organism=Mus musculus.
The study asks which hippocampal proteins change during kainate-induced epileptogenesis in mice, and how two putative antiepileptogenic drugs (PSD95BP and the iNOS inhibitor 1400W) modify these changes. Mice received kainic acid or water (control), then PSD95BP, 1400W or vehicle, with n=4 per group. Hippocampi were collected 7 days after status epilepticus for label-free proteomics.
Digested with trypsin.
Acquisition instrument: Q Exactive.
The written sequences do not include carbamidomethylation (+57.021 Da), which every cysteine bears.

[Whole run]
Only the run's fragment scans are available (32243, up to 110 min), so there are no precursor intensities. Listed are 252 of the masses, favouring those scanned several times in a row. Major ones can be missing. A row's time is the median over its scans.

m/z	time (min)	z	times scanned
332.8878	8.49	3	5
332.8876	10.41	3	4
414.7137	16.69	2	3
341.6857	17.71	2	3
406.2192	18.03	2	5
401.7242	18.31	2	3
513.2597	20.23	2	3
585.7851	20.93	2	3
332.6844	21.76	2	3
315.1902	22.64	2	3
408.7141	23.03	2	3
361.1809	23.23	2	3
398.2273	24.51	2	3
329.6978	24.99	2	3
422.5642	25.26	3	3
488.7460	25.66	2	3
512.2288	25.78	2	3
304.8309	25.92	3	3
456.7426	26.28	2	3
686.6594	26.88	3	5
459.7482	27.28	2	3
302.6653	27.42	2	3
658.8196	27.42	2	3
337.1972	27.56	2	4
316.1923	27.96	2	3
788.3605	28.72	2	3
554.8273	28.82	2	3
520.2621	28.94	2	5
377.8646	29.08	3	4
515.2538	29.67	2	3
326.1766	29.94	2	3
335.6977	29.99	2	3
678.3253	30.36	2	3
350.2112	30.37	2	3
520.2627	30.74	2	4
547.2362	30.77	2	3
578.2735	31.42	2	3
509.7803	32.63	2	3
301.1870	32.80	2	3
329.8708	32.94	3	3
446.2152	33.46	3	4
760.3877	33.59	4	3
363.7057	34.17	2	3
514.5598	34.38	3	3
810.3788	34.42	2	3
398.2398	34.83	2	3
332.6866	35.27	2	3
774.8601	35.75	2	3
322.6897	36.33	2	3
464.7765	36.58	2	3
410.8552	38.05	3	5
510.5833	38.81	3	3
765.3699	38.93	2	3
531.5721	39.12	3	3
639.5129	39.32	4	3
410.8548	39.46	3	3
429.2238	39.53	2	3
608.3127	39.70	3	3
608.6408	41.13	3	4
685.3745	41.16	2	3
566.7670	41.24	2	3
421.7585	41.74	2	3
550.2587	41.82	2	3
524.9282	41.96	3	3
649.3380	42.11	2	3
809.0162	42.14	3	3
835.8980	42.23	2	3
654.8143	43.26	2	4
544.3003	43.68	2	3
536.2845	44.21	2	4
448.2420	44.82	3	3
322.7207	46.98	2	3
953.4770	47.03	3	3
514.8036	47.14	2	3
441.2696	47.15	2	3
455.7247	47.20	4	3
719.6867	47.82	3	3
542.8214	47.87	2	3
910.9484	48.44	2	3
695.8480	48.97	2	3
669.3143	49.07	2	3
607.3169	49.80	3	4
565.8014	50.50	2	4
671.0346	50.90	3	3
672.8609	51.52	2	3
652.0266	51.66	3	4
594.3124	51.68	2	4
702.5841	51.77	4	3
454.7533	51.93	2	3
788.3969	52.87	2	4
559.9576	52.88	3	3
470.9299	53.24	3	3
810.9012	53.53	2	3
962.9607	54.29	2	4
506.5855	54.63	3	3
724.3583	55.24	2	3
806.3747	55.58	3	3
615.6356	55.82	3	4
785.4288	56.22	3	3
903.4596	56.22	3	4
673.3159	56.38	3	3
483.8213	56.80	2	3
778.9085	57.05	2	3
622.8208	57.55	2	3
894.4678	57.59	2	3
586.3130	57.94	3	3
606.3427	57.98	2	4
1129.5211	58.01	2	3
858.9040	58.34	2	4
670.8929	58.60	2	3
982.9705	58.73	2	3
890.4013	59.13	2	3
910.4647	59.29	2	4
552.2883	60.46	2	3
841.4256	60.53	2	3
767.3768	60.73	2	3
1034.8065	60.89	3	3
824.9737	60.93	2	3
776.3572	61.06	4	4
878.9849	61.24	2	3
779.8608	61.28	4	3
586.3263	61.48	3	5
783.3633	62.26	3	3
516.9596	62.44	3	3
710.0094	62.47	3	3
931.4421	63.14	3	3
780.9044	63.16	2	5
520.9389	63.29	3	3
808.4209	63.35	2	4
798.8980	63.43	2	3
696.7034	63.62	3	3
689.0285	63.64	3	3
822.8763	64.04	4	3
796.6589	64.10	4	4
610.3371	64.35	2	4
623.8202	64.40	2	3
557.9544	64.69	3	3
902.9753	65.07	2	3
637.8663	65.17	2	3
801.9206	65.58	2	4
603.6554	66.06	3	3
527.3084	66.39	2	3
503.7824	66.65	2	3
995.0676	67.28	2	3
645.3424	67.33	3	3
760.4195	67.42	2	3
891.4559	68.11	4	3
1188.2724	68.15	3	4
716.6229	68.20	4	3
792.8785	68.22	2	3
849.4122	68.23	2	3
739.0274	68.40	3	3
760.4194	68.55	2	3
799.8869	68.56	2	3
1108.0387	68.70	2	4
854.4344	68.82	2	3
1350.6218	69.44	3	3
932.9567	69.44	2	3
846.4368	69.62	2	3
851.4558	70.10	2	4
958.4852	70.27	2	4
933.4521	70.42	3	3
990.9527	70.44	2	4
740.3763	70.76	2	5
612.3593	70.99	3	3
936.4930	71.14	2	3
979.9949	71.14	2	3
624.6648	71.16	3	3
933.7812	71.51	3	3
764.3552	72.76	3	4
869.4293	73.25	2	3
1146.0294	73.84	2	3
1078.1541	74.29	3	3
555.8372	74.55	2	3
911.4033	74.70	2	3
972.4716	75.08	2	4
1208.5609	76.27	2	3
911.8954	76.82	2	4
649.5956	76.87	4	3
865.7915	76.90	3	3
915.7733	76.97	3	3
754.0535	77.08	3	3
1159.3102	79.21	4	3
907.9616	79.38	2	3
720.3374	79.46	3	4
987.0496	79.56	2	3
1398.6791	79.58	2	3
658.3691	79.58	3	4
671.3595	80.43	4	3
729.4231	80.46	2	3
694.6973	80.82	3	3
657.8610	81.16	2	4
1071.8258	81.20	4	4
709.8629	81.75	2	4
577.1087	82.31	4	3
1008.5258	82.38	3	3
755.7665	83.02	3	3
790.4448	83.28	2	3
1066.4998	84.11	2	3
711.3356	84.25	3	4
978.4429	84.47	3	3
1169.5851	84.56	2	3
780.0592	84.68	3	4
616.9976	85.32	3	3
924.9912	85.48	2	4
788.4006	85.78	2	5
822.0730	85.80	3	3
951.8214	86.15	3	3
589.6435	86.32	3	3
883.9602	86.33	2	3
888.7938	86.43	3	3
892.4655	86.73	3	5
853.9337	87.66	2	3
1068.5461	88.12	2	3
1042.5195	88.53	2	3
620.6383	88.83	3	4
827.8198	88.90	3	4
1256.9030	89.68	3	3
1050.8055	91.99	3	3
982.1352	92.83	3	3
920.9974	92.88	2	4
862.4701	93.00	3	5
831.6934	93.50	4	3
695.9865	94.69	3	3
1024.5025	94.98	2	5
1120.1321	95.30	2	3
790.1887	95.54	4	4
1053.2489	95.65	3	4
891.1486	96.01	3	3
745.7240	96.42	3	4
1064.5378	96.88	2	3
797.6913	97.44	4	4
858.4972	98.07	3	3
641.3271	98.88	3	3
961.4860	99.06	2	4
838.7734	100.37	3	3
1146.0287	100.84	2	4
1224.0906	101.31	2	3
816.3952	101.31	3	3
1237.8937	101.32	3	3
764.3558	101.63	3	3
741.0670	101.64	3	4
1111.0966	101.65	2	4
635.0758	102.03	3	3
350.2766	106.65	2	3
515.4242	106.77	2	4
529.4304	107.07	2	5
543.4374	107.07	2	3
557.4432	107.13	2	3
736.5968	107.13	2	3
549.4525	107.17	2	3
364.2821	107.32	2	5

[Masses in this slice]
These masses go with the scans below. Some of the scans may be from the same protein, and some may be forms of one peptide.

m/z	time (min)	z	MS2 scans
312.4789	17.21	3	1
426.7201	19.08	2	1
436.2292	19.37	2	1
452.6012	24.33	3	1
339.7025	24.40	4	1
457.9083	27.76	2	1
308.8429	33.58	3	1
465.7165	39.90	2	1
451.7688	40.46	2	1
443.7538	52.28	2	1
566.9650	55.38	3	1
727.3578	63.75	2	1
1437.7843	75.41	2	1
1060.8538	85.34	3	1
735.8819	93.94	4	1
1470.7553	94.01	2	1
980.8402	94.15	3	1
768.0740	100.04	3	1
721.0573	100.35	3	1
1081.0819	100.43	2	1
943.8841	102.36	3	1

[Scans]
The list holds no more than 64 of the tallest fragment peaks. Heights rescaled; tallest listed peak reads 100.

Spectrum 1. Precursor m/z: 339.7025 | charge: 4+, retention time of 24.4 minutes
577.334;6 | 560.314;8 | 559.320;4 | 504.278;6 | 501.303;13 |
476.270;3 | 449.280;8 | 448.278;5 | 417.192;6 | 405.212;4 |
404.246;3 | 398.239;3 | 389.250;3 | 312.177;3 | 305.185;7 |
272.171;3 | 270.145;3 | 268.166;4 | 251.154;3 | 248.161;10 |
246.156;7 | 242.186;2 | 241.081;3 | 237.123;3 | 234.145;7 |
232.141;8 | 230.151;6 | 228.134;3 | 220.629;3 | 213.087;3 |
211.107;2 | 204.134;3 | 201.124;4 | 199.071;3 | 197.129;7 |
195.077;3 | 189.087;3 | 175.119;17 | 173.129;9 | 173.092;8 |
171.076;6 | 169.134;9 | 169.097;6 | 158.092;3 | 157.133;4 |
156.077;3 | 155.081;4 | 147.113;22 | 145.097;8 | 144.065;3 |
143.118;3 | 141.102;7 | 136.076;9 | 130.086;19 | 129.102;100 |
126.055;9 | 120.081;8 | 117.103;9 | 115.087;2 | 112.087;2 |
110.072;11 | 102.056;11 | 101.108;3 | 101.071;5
Potential peptides:
#1 ESLKPATKPVASK, 90%
Annotated peaks: [(101.108, "Imm-K"), (102.056, "a1+"), (129.102, "y1-H2O+"), (130.086, "y1-NH3+"), (147.113, "y1+"), (189.087, "a2+"), (199.071, "b2-H2O+"), (220.629, "b4-H2O++"), (234.145, "y2+"), (251.154, "y5++"), (305.185, "y3+"), (404.246, "y4+"), (501.303, "y5+")]

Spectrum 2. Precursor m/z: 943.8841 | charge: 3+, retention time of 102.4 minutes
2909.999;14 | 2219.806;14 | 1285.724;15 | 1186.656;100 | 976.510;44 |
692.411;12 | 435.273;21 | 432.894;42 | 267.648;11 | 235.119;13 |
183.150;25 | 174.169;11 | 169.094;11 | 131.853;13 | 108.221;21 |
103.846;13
Potential peptides:
#1 VGLVSALPHLVMTIIVPIGGQIADFLR, 60%
Annotated peaks: [(235.119, "int PH"), (435.273, "y3+"), (976.510, "y9+"), (1186.656, "y11+"), (1285.724, "y12+")]

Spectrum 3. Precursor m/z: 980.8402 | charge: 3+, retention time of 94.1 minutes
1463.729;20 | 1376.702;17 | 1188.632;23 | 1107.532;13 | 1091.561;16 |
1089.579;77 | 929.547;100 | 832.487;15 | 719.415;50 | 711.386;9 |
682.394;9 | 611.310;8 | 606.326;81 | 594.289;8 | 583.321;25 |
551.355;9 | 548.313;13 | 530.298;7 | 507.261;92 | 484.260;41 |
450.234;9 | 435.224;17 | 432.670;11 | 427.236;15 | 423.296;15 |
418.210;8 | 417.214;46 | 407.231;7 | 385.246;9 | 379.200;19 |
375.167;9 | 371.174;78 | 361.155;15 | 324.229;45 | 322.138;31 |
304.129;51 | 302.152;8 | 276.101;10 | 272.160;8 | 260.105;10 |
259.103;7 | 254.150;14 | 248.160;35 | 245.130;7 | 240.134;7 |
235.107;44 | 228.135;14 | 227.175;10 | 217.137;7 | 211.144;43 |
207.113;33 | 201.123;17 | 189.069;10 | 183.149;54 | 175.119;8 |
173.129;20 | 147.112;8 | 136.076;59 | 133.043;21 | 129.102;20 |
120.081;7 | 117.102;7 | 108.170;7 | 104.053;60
Potential peptides:
#1 YASILMGISNGVGTLSGMVCPIIVGAMTK, 95%
Annotated peaks: [(104.053, "Imm-M"), (129.102, "y1-H2O+"), (133.043, "Imm-C(cam)"), (136.076, "Imm-Y"), (147.112, "y1+"), (173.129, "int SI-CO"), (183.149, "int PI-CO"), (189.069, "int MG"), (201.123, "int SI"), (207.113, "a2+"), (211.144, "int PI"), (227.175, "int IL"), (228.135, "int VGA"), (235.107, "b2+"), (245.130, "y5-H2O++"), (248.160, "y2+"), (254.150, "int ASI-H2O"), (259.103, "int SNG"), (260.105, "int VC"), (272.160, "int ASI"), (276.101, "int SGM"), (302.152, "int LMG"), (304.129, "b3-H2O+"), (322.138, "b3+"), (324.229, "int PII"), (361.155, "int GAMT"), (371.174, "int CPI"), (375.167, "int SGMV"), (379.200, "y3+"), (385.246, "int ASIL"), (407.231, "a4+"), (417.214, "b4-H2O+"), (423.296, "int PIIV"), (435.224, "b4+"), (450.234, "y4+"), (484.260, "int CPII"), (507.261, "y5+"), (530.298, "b5-H2O+"), (548.313, "b5+"), (551.355, "int PIIVGA"), (606.326, "y6+"), (719.415, "y7+"), (832.487, "y8+"), (929.547, "y9+"), (1089.579, "y10+"), (1107.532, "b11+"), (1188.632, "y11+"), (1376.702, "y13+"), (1463.729, "y14+")]

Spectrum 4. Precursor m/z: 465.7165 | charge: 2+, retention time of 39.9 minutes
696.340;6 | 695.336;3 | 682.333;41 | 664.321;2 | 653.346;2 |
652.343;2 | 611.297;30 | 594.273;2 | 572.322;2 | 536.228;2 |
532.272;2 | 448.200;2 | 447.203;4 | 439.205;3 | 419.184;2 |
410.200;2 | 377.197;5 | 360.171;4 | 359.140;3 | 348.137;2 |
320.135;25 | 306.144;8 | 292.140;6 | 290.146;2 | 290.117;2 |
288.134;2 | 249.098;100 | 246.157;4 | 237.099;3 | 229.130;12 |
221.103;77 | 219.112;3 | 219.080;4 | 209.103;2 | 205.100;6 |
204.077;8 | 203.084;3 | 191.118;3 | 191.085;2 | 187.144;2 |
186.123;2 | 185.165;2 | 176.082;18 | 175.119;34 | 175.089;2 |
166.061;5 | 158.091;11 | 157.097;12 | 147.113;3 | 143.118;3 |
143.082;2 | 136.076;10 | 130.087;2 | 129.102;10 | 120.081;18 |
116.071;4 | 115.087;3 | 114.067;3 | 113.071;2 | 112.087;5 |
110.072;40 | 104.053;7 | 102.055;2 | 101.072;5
Potential peptides:
#1 (pyro)-QHAFSMAR, 99%
Annotated peaks: [(101.072, "Imm-Q"), (104.053, "Imm-M"), (110.072, "Imm-H"), (112.087, "Imm-R-NH3"), (120.081, "Imm-F"), (158.091, "y1-NH3+"), (175.089, "int MA-CO"), (175.119, "y1+"), (191.085, "int SM-CO"), (191.118, "int AF-CO"), (203.084, "int MA"), (209.103, "int HA"), (219.080, "int SM"), (219.112, "int AF"), (221.103, "a2+"), (229.130, "y2-NH3+"), (246.157, "y2+"), (249.098, "b2+"), (288.134, "int AFS-H2O"), (290.117, "int SMA"), (292.140, "a3+"), (306.144, "int AFS"), (320.135, "b3+"), (360.171, "y3-NH3+"), (377.197, "y3+"), (410.200, "y7++"), (447.203, "y4-NH3+"), (536.228, "b5-H2O+"), (594.273, "y5-NH3+"), (611.297, "y5+"), (664.321, "y6-H2O+"), (682.333, "y6+")]

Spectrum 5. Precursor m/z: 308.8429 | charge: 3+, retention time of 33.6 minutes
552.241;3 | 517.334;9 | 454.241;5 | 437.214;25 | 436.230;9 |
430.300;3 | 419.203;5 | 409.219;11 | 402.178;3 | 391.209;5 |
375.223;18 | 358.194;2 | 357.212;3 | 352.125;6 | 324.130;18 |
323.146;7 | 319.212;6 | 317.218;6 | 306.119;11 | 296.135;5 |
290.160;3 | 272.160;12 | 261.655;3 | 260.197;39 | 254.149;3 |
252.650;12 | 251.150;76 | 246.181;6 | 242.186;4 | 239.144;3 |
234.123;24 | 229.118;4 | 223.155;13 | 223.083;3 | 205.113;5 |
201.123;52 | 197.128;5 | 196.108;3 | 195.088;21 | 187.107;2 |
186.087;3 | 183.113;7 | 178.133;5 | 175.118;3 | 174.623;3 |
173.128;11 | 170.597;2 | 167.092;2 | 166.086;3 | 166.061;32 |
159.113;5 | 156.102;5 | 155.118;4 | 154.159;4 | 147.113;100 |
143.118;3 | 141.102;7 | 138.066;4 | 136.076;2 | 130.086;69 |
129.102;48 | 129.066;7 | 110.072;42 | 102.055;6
Potential peptides:
#1 IHGEIDIK, 99%
Annotated peaks: [(102.055, "Imm-E"), (110.072, "Imm-H"), (129.102, "y1-H2O+"), (130.086, "y1-NH3+"), (147.113, "y1+"), (167.092, "int HG-CO"), (195.088, "int HG"), (201.123, "int ID-CO"), (223.155, "a2+"), (229.118, "int ID"), (242.186, "y2-H2O+"), (251.150, "b2+"), (260.197, "y2+"), (290.160, "b3-H2O+"), (306.119, "int HGE-H2O"), (324.130, "int HGE"), (357.212, "y3-H2O+"), (358.194, "y3-NH3+"), (375.223, "y3+"), (409.219, "a4+"), (419.203, "b4-H2O+"), (437.214, "b4+")]

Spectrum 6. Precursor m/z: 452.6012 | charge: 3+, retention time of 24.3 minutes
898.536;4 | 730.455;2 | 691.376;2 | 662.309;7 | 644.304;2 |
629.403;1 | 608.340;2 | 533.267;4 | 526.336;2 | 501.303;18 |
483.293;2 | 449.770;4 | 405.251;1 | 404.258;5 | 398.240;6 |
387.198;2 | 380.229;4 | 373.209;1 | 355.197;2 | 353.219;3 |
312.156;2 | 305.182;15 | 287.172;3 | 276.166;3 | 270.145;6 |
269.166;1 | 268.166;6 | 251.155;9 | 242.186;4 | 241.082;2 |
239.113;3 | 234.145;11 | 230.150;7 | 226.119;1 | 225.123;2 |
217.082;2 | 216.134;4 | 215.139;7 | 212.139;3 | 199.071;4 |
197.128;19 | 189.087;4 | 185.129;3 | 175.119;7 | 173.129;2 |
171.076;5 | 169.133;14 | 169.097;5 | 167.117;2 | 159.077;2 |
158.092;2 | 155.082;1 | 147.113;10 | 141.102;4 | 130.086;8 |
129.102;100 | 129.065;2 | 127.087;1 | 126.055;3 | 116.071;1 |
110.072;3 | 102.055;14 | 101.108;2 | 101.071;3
The same neutral mass as scan 1, at another charge and at about the same time. Recurring here: that scan's y1+, y2+, y3+, y5+ and y5++.
Potential peptides:
#1 ESLKPATKPVASK, 99%
Annotated peaks: [(101.108, "Imm-K"), (102.055, "a1+"), (129.102, "y1-H2O+"), (130.086, "y1-NH3+"), (147.113, "y1+"), (189.087, "a2+"), (199.071, "b2-H2O+"), (216.134, "y2-H2O+"), (217.082, "b2+"), (234.145, "y2+"), (251.155, "y5++"), (268.166, "int PVA"), (270.145, "int PAT"), (287.172, "y3-H2O+"), (305.182, "y3+"), (312.156, "b3-H2O+"), (355.197, "b7-H2O++"), (398.240, "int KPAT"), (449.770, "y9++"), (483.293, "y5-H2O+"), (501.303, "y5+"), (608.340, "b6-H2O+"), (629.403, "y6+"), (898.536, "y9+")]

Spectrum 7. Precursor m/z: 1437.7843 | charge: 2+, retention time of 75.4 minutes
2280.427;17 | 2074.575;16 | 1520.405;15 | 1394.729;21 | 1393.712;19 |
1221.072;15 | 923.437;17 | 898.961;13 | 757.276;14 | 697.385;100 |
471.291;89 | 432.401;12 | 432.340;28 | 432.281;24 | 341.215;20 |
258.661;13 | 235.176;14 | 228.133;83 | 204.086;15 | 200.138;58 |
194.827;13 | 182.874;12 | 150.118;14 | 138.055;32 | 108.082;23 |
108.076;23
Potential peptides:
#1 NLISPDLGVVFLNVPENLKDPEPNIK, 60%
Annotated peaks: [(200.138, "a2+"), (228.133, "b2+"), (341.215, "b3+"), (471.291, "y4+"), (697.385, "y6+"), (1393.712, "y12+")]

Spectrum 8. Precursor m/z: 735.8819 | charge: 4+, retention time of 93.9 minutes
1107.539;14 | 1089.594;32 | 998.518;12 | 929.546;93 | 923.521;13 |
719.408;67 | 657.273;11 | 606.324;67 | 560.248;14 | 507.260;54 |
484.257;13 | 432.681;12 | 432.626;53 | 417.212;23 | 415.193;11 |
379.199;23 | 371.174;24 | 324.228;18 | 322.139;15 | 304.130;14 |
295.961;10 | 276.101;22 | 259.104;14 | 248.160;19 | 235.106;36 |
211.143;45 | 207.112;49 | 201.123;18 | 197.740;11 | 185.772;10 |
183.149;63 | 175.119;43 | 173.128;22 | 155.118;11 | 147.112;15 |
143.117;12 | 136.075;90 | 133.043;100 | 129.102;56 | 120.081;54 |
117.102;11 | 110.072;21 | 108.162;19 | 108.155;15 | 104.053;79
Same neutral mass as scan 3, at another charge and at about the same time. Shared peaks include that scan's b11+, y1+, y2+, y3+, y5+, y6+, y7+ and y9+.
Potential peptides:
#1 YASILMGISNGVGTLSGMVCPIIVGAMTK, 85%
Annotated peaks: [(104.053, "Imm-M"), (129.102, "y1-H2O+"), (133.043, "Imm-C(cam)"), (136.075, "Imm-Y"), (147.112, "y1+"), (173.128, "int SI-CO"), (183.149, "int PI-CO"), (201.123, "int SI"), (207.112, "a2+"), (211.143, "int PI"), (235.106, "b2+"), (248.160, "y2+"), (259.104, "int SNG"), (276.101, "int SGM"), (304.130, "b3-H2O+"), (322.139, "b3+"), (324.228, "int PII"), (371.174, "int CPI"), (379.199, "y3+"), (417.212, "b4-H2O+"), (484.257, "int CPII"), (507.260, "y5+"), (606.324, "y6+"), (719.408, "y7+"), (929.546, "y9+"), (1107.539, "b11+")]

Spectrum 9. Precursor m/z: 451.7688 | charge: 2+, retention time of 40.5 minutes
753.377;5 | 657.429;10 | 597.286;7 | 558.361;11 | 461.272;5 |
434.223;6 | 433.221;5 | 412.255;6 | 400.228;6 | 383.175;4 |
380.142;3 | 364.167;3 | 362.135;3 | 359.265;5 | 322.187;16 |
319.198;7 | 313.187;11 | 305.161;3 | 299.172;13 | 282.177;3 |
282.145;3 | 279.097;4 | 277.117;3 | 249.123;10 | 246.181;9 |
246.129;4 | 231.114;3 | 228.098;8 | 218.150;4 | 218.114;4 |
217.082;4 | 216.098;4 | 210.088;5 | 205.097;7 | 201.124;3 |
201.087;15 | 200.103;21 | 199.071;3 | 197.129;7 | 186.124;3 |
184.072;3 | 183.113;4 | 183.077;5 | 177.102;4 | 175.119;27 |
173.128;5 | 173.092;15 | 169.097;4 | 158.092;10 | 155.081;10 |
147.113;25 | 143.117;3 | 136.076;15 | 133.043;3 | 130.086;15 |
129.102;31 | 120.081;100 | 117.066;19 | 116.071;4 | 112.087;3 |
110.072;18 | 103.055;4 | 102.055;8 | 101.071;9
Potential peptides: no confident match

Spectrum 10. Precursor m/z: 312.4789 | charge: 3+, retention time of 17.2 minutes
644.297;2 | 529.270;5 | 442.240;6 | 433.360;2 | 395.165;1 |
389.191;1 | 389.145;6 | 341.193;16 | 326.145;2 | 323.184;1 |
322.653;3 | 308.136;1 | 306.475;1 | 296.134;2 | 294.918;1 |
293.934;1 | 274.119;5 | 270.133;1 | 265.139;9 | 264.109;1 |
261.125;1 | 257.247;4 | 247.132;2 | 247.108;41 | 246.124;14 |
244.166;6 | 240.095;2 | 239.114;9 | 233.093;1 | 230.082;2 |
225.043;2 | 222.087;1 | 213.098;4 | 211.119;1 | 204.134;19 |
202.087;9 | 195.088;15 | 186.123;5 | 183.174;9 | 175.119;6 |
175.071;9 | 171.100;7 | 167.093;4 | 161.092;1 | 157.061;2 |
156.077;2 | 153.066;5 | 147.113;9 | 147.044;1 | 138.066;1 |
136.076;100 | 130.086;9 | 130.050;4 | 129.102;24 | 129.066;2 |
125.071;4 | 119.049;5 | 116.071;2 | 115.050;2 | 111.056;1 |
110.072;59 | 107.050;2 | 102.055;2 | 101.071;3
Potential peptides:
#1 QYDSTHGK, 99%
Annotated peaks: [(101.071, "a1+"), (110.072, "Imm-H"), (129.102, "y1-H2O+"), (130.086, "y1-NH3+"), (136.076, "Imm-Y"), (147.113, "y1+"), (167.093, "int HG-CO"), (171.100, "y3++"), (186.123, "y2-H2O+"), (195.088, "int HG"), (204.134, "y2+"), (211.119, "int TH-CO"), (239.114, "int TH"), (265.139, "y5++"), (274.119, "b2-H2O+"), (296.134, "int THG"), (306.475, "p-H2O+++"), (308.136, "int STH-H2O"), (322.653, "y6++"), (323.184, "y3-H2O+"), (326.145, "int STH"), (341.193, "y3+"), (389.145, "b3-H2O+"), (395.165, "b7++"), (442.240, "y4+"), (529.270, "y5+"), (644.297, "y6+")]

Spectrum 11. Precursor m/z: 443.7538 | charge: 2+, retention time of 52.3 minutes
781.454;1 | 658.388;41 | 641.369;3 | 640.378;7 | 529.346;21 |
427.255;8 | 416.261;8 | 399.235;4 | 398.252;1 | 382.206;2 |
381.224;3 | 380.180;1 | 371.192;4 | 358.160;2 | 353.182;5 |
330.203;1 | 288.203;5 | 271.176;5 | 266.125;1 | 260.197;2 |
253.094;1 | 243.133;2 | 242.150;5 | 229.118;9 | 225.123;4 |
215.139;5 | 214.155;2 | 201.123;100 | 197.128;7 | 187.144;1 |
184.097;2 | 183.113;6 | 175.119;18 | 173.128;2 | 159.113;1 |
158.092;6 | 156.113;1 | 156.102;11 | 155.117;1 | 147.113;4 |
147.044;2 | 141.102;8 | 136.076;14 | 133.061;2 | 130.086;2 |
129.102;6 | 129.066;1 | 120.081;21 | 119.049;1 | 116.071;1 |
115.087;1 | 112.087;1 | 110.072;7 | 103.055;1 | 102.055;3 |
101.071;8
Potential peptides:
#1 DIELQIR, 85%
Annotated peaks: [(101.071, "Imm-Q"), (102.055, "Imm-E"), (112.087, "Imm-R-NH3"), (158.092, "y1-NH3+"), (175.119, "y1+"), (201.123, "a2+"), (214.155, "int LQ-CO"), (215.139, "int IE-CO"), (225.123, "int IE-H2O"), (229.118, "b2+"), (242.150, "int LQ"), (243.133, "int IE"), (271.176, "y2-NH3+"), (288.203, "y2+"), (353.182, "int ELQ-H2O"), (358.160, "b3+"), (371.192, "int ELQ"), (398.252, "y3-H2O+"), (399.235, "y3-NH3+"), (416.261, "y3+"), (529.346, "y4+"), (640.378, "y5-H2O+"), (658.388, "y5+")]

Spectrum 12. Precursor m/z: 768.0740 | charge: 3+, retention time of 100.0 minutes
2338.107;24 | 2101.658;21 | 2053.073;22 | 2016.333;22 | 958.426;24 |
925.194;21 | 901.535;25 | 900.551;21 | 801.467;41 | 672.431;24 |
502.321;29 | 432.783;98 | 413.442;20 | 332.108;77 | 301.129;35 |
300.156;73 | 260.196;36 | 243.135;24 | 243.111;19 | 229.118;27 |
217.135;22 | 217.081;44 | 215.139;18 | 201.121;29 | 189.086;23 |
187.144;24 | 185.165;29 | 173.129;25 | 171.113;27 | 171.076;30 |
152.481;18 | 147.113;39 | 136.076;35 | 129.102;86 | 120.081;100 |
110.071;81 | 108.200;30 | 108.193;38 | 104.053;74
Potential peptides:
#1 TDDLVYHNVMTLVEAVLELK, 90%
Annotated peaks: [(104.053, "Imm-M"), (110.071, "Imm-H"), (129.102, "y1-H2O+"), (136.076, "Imm-Y"), (147.113, "y1+"), (189.086, "a2+"), (217.081, "b2+"), (260.196, "y2+"), (300.156, "int VEA"), (332.108, "b3+"), (502.321, "y4+"), (672.431, "y6+"), (801.467, "y7+"), (900.551, "y8+"), (958.426, "b8+")]

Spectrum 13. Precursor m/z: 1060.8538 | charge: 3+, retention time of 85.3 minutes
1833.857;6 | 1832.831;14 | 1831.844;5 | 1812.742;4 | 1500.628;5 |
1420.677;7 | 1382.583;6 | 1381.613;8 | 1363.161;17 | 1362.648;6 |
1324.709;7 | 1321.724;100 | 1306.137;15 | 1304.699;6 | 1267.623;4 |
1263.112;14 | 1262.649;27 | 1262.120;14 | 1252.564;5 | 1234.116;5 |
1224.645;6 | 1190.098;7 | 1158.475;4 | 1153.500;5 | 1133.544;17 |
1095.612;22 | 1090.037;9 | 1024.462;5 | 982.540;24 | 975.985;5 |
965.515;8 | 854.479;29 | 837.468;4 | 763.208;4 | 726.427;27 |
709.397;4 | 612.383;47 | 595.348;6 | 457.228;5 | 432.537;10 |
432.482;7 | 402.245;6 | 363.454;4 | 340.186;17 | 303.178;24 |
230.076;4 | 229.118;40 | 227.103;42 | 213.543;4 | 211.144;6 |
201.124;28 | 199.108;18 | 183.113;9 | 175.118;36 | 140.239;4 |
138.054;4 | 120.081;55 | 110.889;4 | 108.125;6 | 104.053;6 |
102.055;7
Potential peptides:
#1 LDLDNSGSLSVEEFMSLPELQQNPLVQR plus a sodium ion in place of a proton (+21.982 Da), site not determined, 90%
Annotated peaks: [(102.055, "Imm-E"), (104.053, "Imm-M"), (120.081, "Imm-F"), (175.118, "y1+"), (199.108, "int PE-CO"), (201.124, "a2+"), (211.144, "int LP"), (227.103, "int PE"), (229.118, "b2+"), (230.076, "int DN"), (303.178, "y2+"), (340.186, "int LPE"), (402.245, "y3+"), (457.228, "b4+"), (595.348, "y5-NH3+"), (612.383, "y5+"), (709.397, "y6-NH3+"), (726.427, "y6+"), (837.468, "y7-NH3+"), (854.479, "y7+"), (965.515, "y8-NH3+"), (975.985, "y16++"), (982.540, "y8+"), (1090.037, "y18++"), (1095.612, "y9+"), (1133.544, "y19++"), (1190.098, "y20++"), (1262.120, "y22++"), (1304.699, "y11-NH3+"), (1321.724, "y11+"), (1362.648, "y24++"), (1363.161, "y24++ isotope"), (1381.613, "b13+")]

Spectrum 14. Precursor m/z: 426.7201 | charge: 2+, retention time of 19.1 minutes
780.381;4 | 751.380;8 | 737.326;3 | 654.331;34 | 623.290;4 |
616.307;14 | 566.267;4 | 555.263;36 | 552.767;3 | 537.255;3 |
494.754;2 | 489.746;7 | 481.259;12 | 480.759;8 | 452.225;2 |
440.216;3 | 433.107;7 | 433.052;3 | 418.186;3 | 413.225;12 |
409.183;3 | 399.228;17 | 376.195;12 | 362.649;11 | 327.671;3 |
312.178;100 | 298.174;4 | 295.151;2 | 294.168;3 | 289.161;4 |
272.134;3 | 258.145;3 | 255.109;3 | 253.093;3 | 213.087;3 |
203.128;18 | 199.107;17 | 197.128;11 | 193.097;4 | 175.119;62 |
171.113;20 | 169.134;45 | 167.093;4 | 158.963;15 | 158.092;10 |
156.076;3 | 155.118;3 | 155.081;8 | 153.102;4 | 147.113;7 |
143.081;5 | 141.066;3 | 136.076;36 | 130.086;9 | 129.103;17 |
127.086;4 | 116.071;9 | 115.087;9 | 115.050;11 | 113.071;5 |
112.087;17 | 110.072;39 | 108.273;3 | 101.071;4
Potential peptides:
#1 TPVQDHR, 99%
Annotated peaks: [(101.071, "Imm-Q"), (110.072, "Imm-H"), (112.087, "Imm-R-NH3"), (158.092, "y1-NH3+"), (169.134, "int PV-CO"), (171.113, "a2+"), (175.119, "y1+"), (197.128, "int PV"), (199.107, "b2+"), (253.093, "int DH"), (294.168, "y2-H2O+"), (295.151, "y2-NH3+"), (298.174, "b3+"), (312.178, "y2+"), (327.671, "y5++"), (376.195, "y6++"), (440.216, "int PVQD"), (537.255, "y4-H2O+"), (555.263, "y4+"), (654.331, "y5+"), (751.380, "y6+")]

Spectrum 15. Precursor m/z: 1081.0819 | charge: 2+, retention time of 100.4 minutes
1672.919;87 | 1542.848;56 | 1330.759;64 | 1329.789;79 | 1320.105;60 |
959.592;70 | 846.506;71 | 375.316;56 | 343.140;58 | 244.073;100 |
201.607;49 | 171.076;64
Potential peptides:
#1 CTVQTEIQEIITSILLSGR, 60%
Annotated peaks: [(244.073, "b2-H2O+"), (343.140, "b3-H2O+"), (846.506, "y8+"), (959.592, "y9+"), (1329.789, "y12+"), (1672.919, "y15+")]

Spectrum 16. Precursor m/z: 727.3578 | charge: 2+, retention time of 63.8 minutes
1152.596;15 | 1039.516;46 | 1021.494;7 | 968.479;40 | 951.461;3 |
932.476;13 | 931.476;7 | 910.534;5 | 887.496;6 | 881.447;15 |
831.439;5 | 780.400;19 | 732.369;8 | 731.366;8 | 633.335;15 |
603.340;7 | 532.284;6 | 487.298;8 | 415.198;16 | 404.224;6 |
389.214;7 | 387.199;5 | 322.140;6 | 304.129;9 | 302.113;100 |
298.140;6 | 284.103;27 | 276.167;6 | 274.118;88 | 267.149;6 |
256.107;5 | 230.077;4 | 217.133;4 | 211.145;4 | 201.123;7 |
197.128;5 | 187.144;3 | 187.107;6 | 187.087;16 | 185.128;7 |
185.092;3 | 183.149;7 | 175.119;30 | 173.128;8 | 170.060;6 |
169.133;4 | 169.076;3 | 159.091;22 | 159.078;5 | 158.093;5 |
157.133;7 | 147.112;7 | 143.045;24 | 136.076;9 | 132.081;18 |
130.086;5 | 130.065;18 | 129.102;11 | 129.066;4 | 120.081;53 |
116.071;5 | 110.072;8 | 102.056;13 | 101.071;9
Potential peptides:
#1 DWLASTFTQQTR, 99%
Annotated peaks: [(101.071, "Imm-Q"), (120.081, "Imm-F"), (157.133, "int LA-CO"), (158.093, "y1-NH3+"), (159.078, "int AS"), (159.091, "Imm-W"), (175.119, "y1+"), (185.128, "int LA"), (274.118, "a2+"), (276.167, "y2+"), (284.103, "b2-H2O+"), (302.113, "b2+"), (387.199, "a3+"), (404.224, "y3+"), (415.198, "b3+"), (532.284, "y4+"), (633.335, "y5+"), (780.400, "y6+"), (881.447, "y7+"), (951.461, "y8-NH3+"), (968.479, "y8+"), (1039.516, "y9+"), (1152.596, "y10+")]

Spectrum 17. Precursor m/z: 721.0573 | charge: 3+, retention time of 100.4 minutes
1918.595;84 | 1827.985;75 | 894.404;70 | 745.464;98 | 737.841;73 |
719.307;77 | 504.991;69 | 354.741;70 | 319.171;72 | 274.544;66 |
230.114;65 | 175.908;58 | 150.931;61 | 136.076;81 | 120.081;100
Potential peptides:
#1 CTVQTEIQEIITSILLSGR, 60%
Annotated peaks: [(319.171, "y3+"), (719.307, "b6+"), (745.464, "y7+")]

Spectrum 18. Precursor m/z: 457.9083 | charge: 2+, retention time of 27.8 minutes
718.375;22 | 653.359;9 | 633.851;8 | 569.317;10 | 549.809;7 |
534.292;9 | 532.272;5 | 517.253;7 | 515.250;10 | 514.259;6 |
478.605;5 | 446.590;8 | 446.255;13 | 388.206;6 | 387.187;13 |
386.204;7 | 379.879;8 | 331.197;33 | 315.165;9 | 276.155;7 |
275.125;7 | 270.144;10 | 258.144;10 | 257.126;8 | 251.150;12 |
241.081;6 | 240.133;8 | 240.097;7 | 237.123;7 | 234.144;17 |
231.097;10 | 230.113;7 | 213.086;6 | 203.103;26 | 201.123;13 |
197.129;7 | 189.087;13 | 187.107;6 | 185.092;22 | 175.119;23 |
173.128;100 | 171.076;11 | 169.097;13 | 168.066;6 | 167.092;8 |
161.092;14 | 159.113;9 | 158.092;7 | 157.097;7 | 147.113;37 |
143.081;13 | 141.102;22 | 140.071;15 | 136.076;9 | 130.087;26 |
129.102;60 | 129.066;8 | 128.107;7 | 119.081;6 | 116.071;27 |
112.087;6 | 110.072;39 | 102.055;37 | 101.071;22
Potential peptides: not identified

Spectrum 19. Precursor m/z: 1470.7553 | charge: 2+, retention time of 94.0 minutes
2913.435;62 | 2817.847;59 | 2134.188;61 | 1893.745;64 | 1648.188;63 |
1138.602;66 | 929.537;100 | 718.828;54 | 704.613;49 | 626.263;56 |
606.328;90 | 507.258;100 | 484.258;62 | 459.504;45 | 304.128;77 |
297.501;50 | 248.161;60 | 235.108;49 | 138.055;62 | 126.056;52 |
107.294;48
Same neutral mass as scan 8, at another charge and at about the same time. The peaks in common include that scan's b2+, y2+, y5+, y6+ and y9+.
Potential peptides:
#1 YASILMGISNGVGTLSGMVCPIIVGAMTK, 55%
Annotated peaks: [(235.108, "b2+"), (248.161, "y2+"), (304.128, "b3-H2O+"), (484.258, "int CPII"), (507.258, "y5+"), (606.328, "y6+"), (929.537, "y9+")]

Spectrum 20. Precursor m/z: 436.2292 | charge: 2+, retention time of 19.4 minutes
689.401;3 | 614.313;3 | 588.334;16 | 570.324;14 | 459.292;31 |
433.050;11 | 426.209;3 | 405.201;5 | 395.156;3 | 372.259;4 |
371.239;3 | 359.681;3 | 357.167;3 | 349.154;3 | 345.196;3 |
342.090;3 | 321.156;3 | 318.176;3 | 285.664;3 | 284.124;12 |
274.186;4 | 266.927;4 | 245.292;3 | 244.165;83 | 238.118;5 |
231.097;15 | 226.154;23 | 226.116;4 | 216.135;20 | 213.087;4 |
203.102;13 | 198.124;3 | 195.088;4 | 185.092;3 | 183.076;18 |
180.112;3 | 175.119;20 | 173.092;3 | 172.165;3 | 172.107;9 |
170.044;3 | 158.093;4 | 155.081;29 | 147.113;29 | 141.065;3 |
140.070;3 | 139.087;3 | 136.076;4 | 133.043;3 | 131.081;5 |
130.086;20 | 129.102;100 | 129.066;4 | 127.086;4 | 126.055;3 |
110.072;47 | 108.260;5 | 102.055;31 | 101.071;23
Potential peptides:
#1 (pyro)-QATESKPK, 99%
Annotated peaks: [(101.071, "Imm-Q"), (102.055, "Imm-E"), (129.102, "y1-H2O+"), (130.086, "y1-NH3+"), (147.113, "y1+"), (155.081, "a2+"), (183.076, "b2+"), (226.154, "y2-H2O+"), (244.165, "y2+"), (284.124, "b3+"), (285.664, "y5-H2O++"), (345.196, "y6++"), (372.259, "y3+"), (395.156, "b4-H2O+"), (459.292, "y4+"), (570.324, "y5-H2O+"), (588.334, "y5+")]

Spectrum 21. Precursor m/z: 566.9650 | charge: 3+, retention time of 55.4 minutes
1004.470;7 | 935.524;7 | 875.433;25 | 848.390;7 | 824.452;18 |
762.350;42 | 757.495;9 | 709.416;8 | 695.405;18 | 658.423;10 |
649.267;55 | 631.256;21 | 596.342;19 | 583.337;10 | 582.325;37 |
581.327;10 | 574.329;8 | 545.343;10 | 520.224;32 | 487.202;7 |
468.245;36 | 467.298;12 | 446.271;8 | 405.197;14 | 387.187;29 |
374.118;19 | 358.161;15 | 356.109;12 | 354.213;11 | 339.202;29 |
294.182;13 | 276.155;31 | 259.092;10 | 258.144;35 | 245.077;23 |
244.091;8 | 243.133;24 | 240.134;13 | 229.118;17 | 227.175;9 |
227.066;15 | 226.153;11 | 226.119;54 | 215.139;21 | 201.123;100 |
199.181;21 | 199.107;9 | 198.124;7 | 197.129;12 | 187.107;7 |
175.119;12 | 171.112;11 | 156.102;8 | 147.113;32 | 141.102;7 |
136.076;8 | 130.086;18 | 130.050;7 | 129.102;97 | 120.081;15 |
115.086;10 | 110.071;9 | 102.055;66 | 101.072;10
Potential peptides:
#1 DIKPQLELIEDEEK, 99%
Annotated peaks: [(101.072, "Imm-Q"), (102.055, "Imm-E"), (129.102, "y1-H2O+"), (130.086, "y1-NH3+"), (147.113, "y1+"), (198.124, "int PQ-CO"), (199.181, "int LI-CO"), (201.123, "a2+"), (215.139, "int LE-CO"), (226.119, "int PQ"), (226.153, "int KP"), (227.066, "int ED-H2O"), (227.175, "int LI"), (229.118, "b2+"), (243.133, "int LE"), (245.077, "int ED"), (258.144, "y2-H2O+"), (259.092, "int EE"), (276.155, "y2+"), (339.202, "b3-H2O+"), (354.213, "int KPQ"), (356.109, "int EDE-H2O"), (358.161, "int IED"), (374.118, "int EDE"), (387.187, "y3-H2O+"), (405.197, "y3+"), (467.298, "int IKPQ"), (468.245, "int PQLE"), (487.202, "int IEDE"), (520.224, "y4+"), (581.327, "b10-H2O++"), (582.325, "b5+"), (631.256, "y5-H2O+"), (649.267, "y5+"), (695.405, "b6+"), (762.350, "y6+"), (824.452, "b7+"), (875.433, "y7+"), (1004.470, "y8+")]

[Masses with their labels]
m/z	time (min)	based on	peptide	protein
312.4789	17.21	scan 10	QYDSTHGK	Gapdh
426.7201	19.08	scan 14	TPVQDHR	Map1b
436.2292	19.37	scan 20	(pyro)-QATESKPK	Map1b
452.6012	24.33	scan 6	ESLKPATKPVASK	Map1b
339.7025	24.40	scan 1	ESLKPATKPVASK	Map1b
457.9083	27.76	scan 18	no label	-
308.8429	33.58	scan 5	IHGEIDIK	Syn1
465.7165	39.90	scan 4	(pyro)-QHAFSMAR	Syn1
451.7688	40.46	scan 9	no label	-
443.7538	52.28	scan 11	DIELQIR	-
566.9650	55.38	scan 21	DIKPQLELIEDEEK	Map1b
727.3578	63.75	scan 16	DWLASTFTQQTR	Pde1b
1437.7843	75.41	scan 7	NLISPDLGVVFLNVPENLKDPEPNIK (uncertain)	Map1b, if the peptide is right
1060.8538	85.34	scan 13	LDLDNSGSLSVEEFMSLPELQQNPLVQR, carrying a sodium ion in place of a proton (+21.982 Da) at an undetermined site	Ppp3r1
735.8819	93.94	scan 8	YASILMGISNGVGTLSGMVCPIIVGAMTK	Slc17a7 (or a close relative)
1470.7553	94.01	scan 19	YASILMGISNGVGTLSGMVCPIIVGAMTK (uncertain)	Slc17a7 (or a close relative), if the peptide is right
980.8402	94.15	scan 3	YASILMGISNGVGTLSGMVCPIIVGAMTK	Slc17a7 (or a close relative)
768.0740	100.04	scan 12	TDDLVYHNVMTLVEAVLELK	Ptk2b
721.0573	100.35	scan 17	CTVQTEIQEIITSILLSGR (uncertain)	Ptk2b, if the peptide is right
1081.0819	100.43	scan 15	CTVQTEIQEIITSILLSGR (uncertain)	Ptk2b, if the peptide is right
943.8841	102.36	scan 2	VGLVSALPHLVMTIIVPIGGQIADFLR (uncertain)	Slc17a7, if the peptide is right

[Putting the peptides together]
- Scans 1, 6, 14, 20 and 21: 4 peptides of Microtubule-associated protein 1B (Map1b, P14873). These scans cover residues 543-555, 624-631, 850-863 and 1629-1635 of its 2464 residues. Scan 7 may belong here too.
- Scans 4 and 5: 2 peptides of Synapsin-1 (Syn1, O88935). These scans cover residues 135-142 and 187-194 of its 706 residues.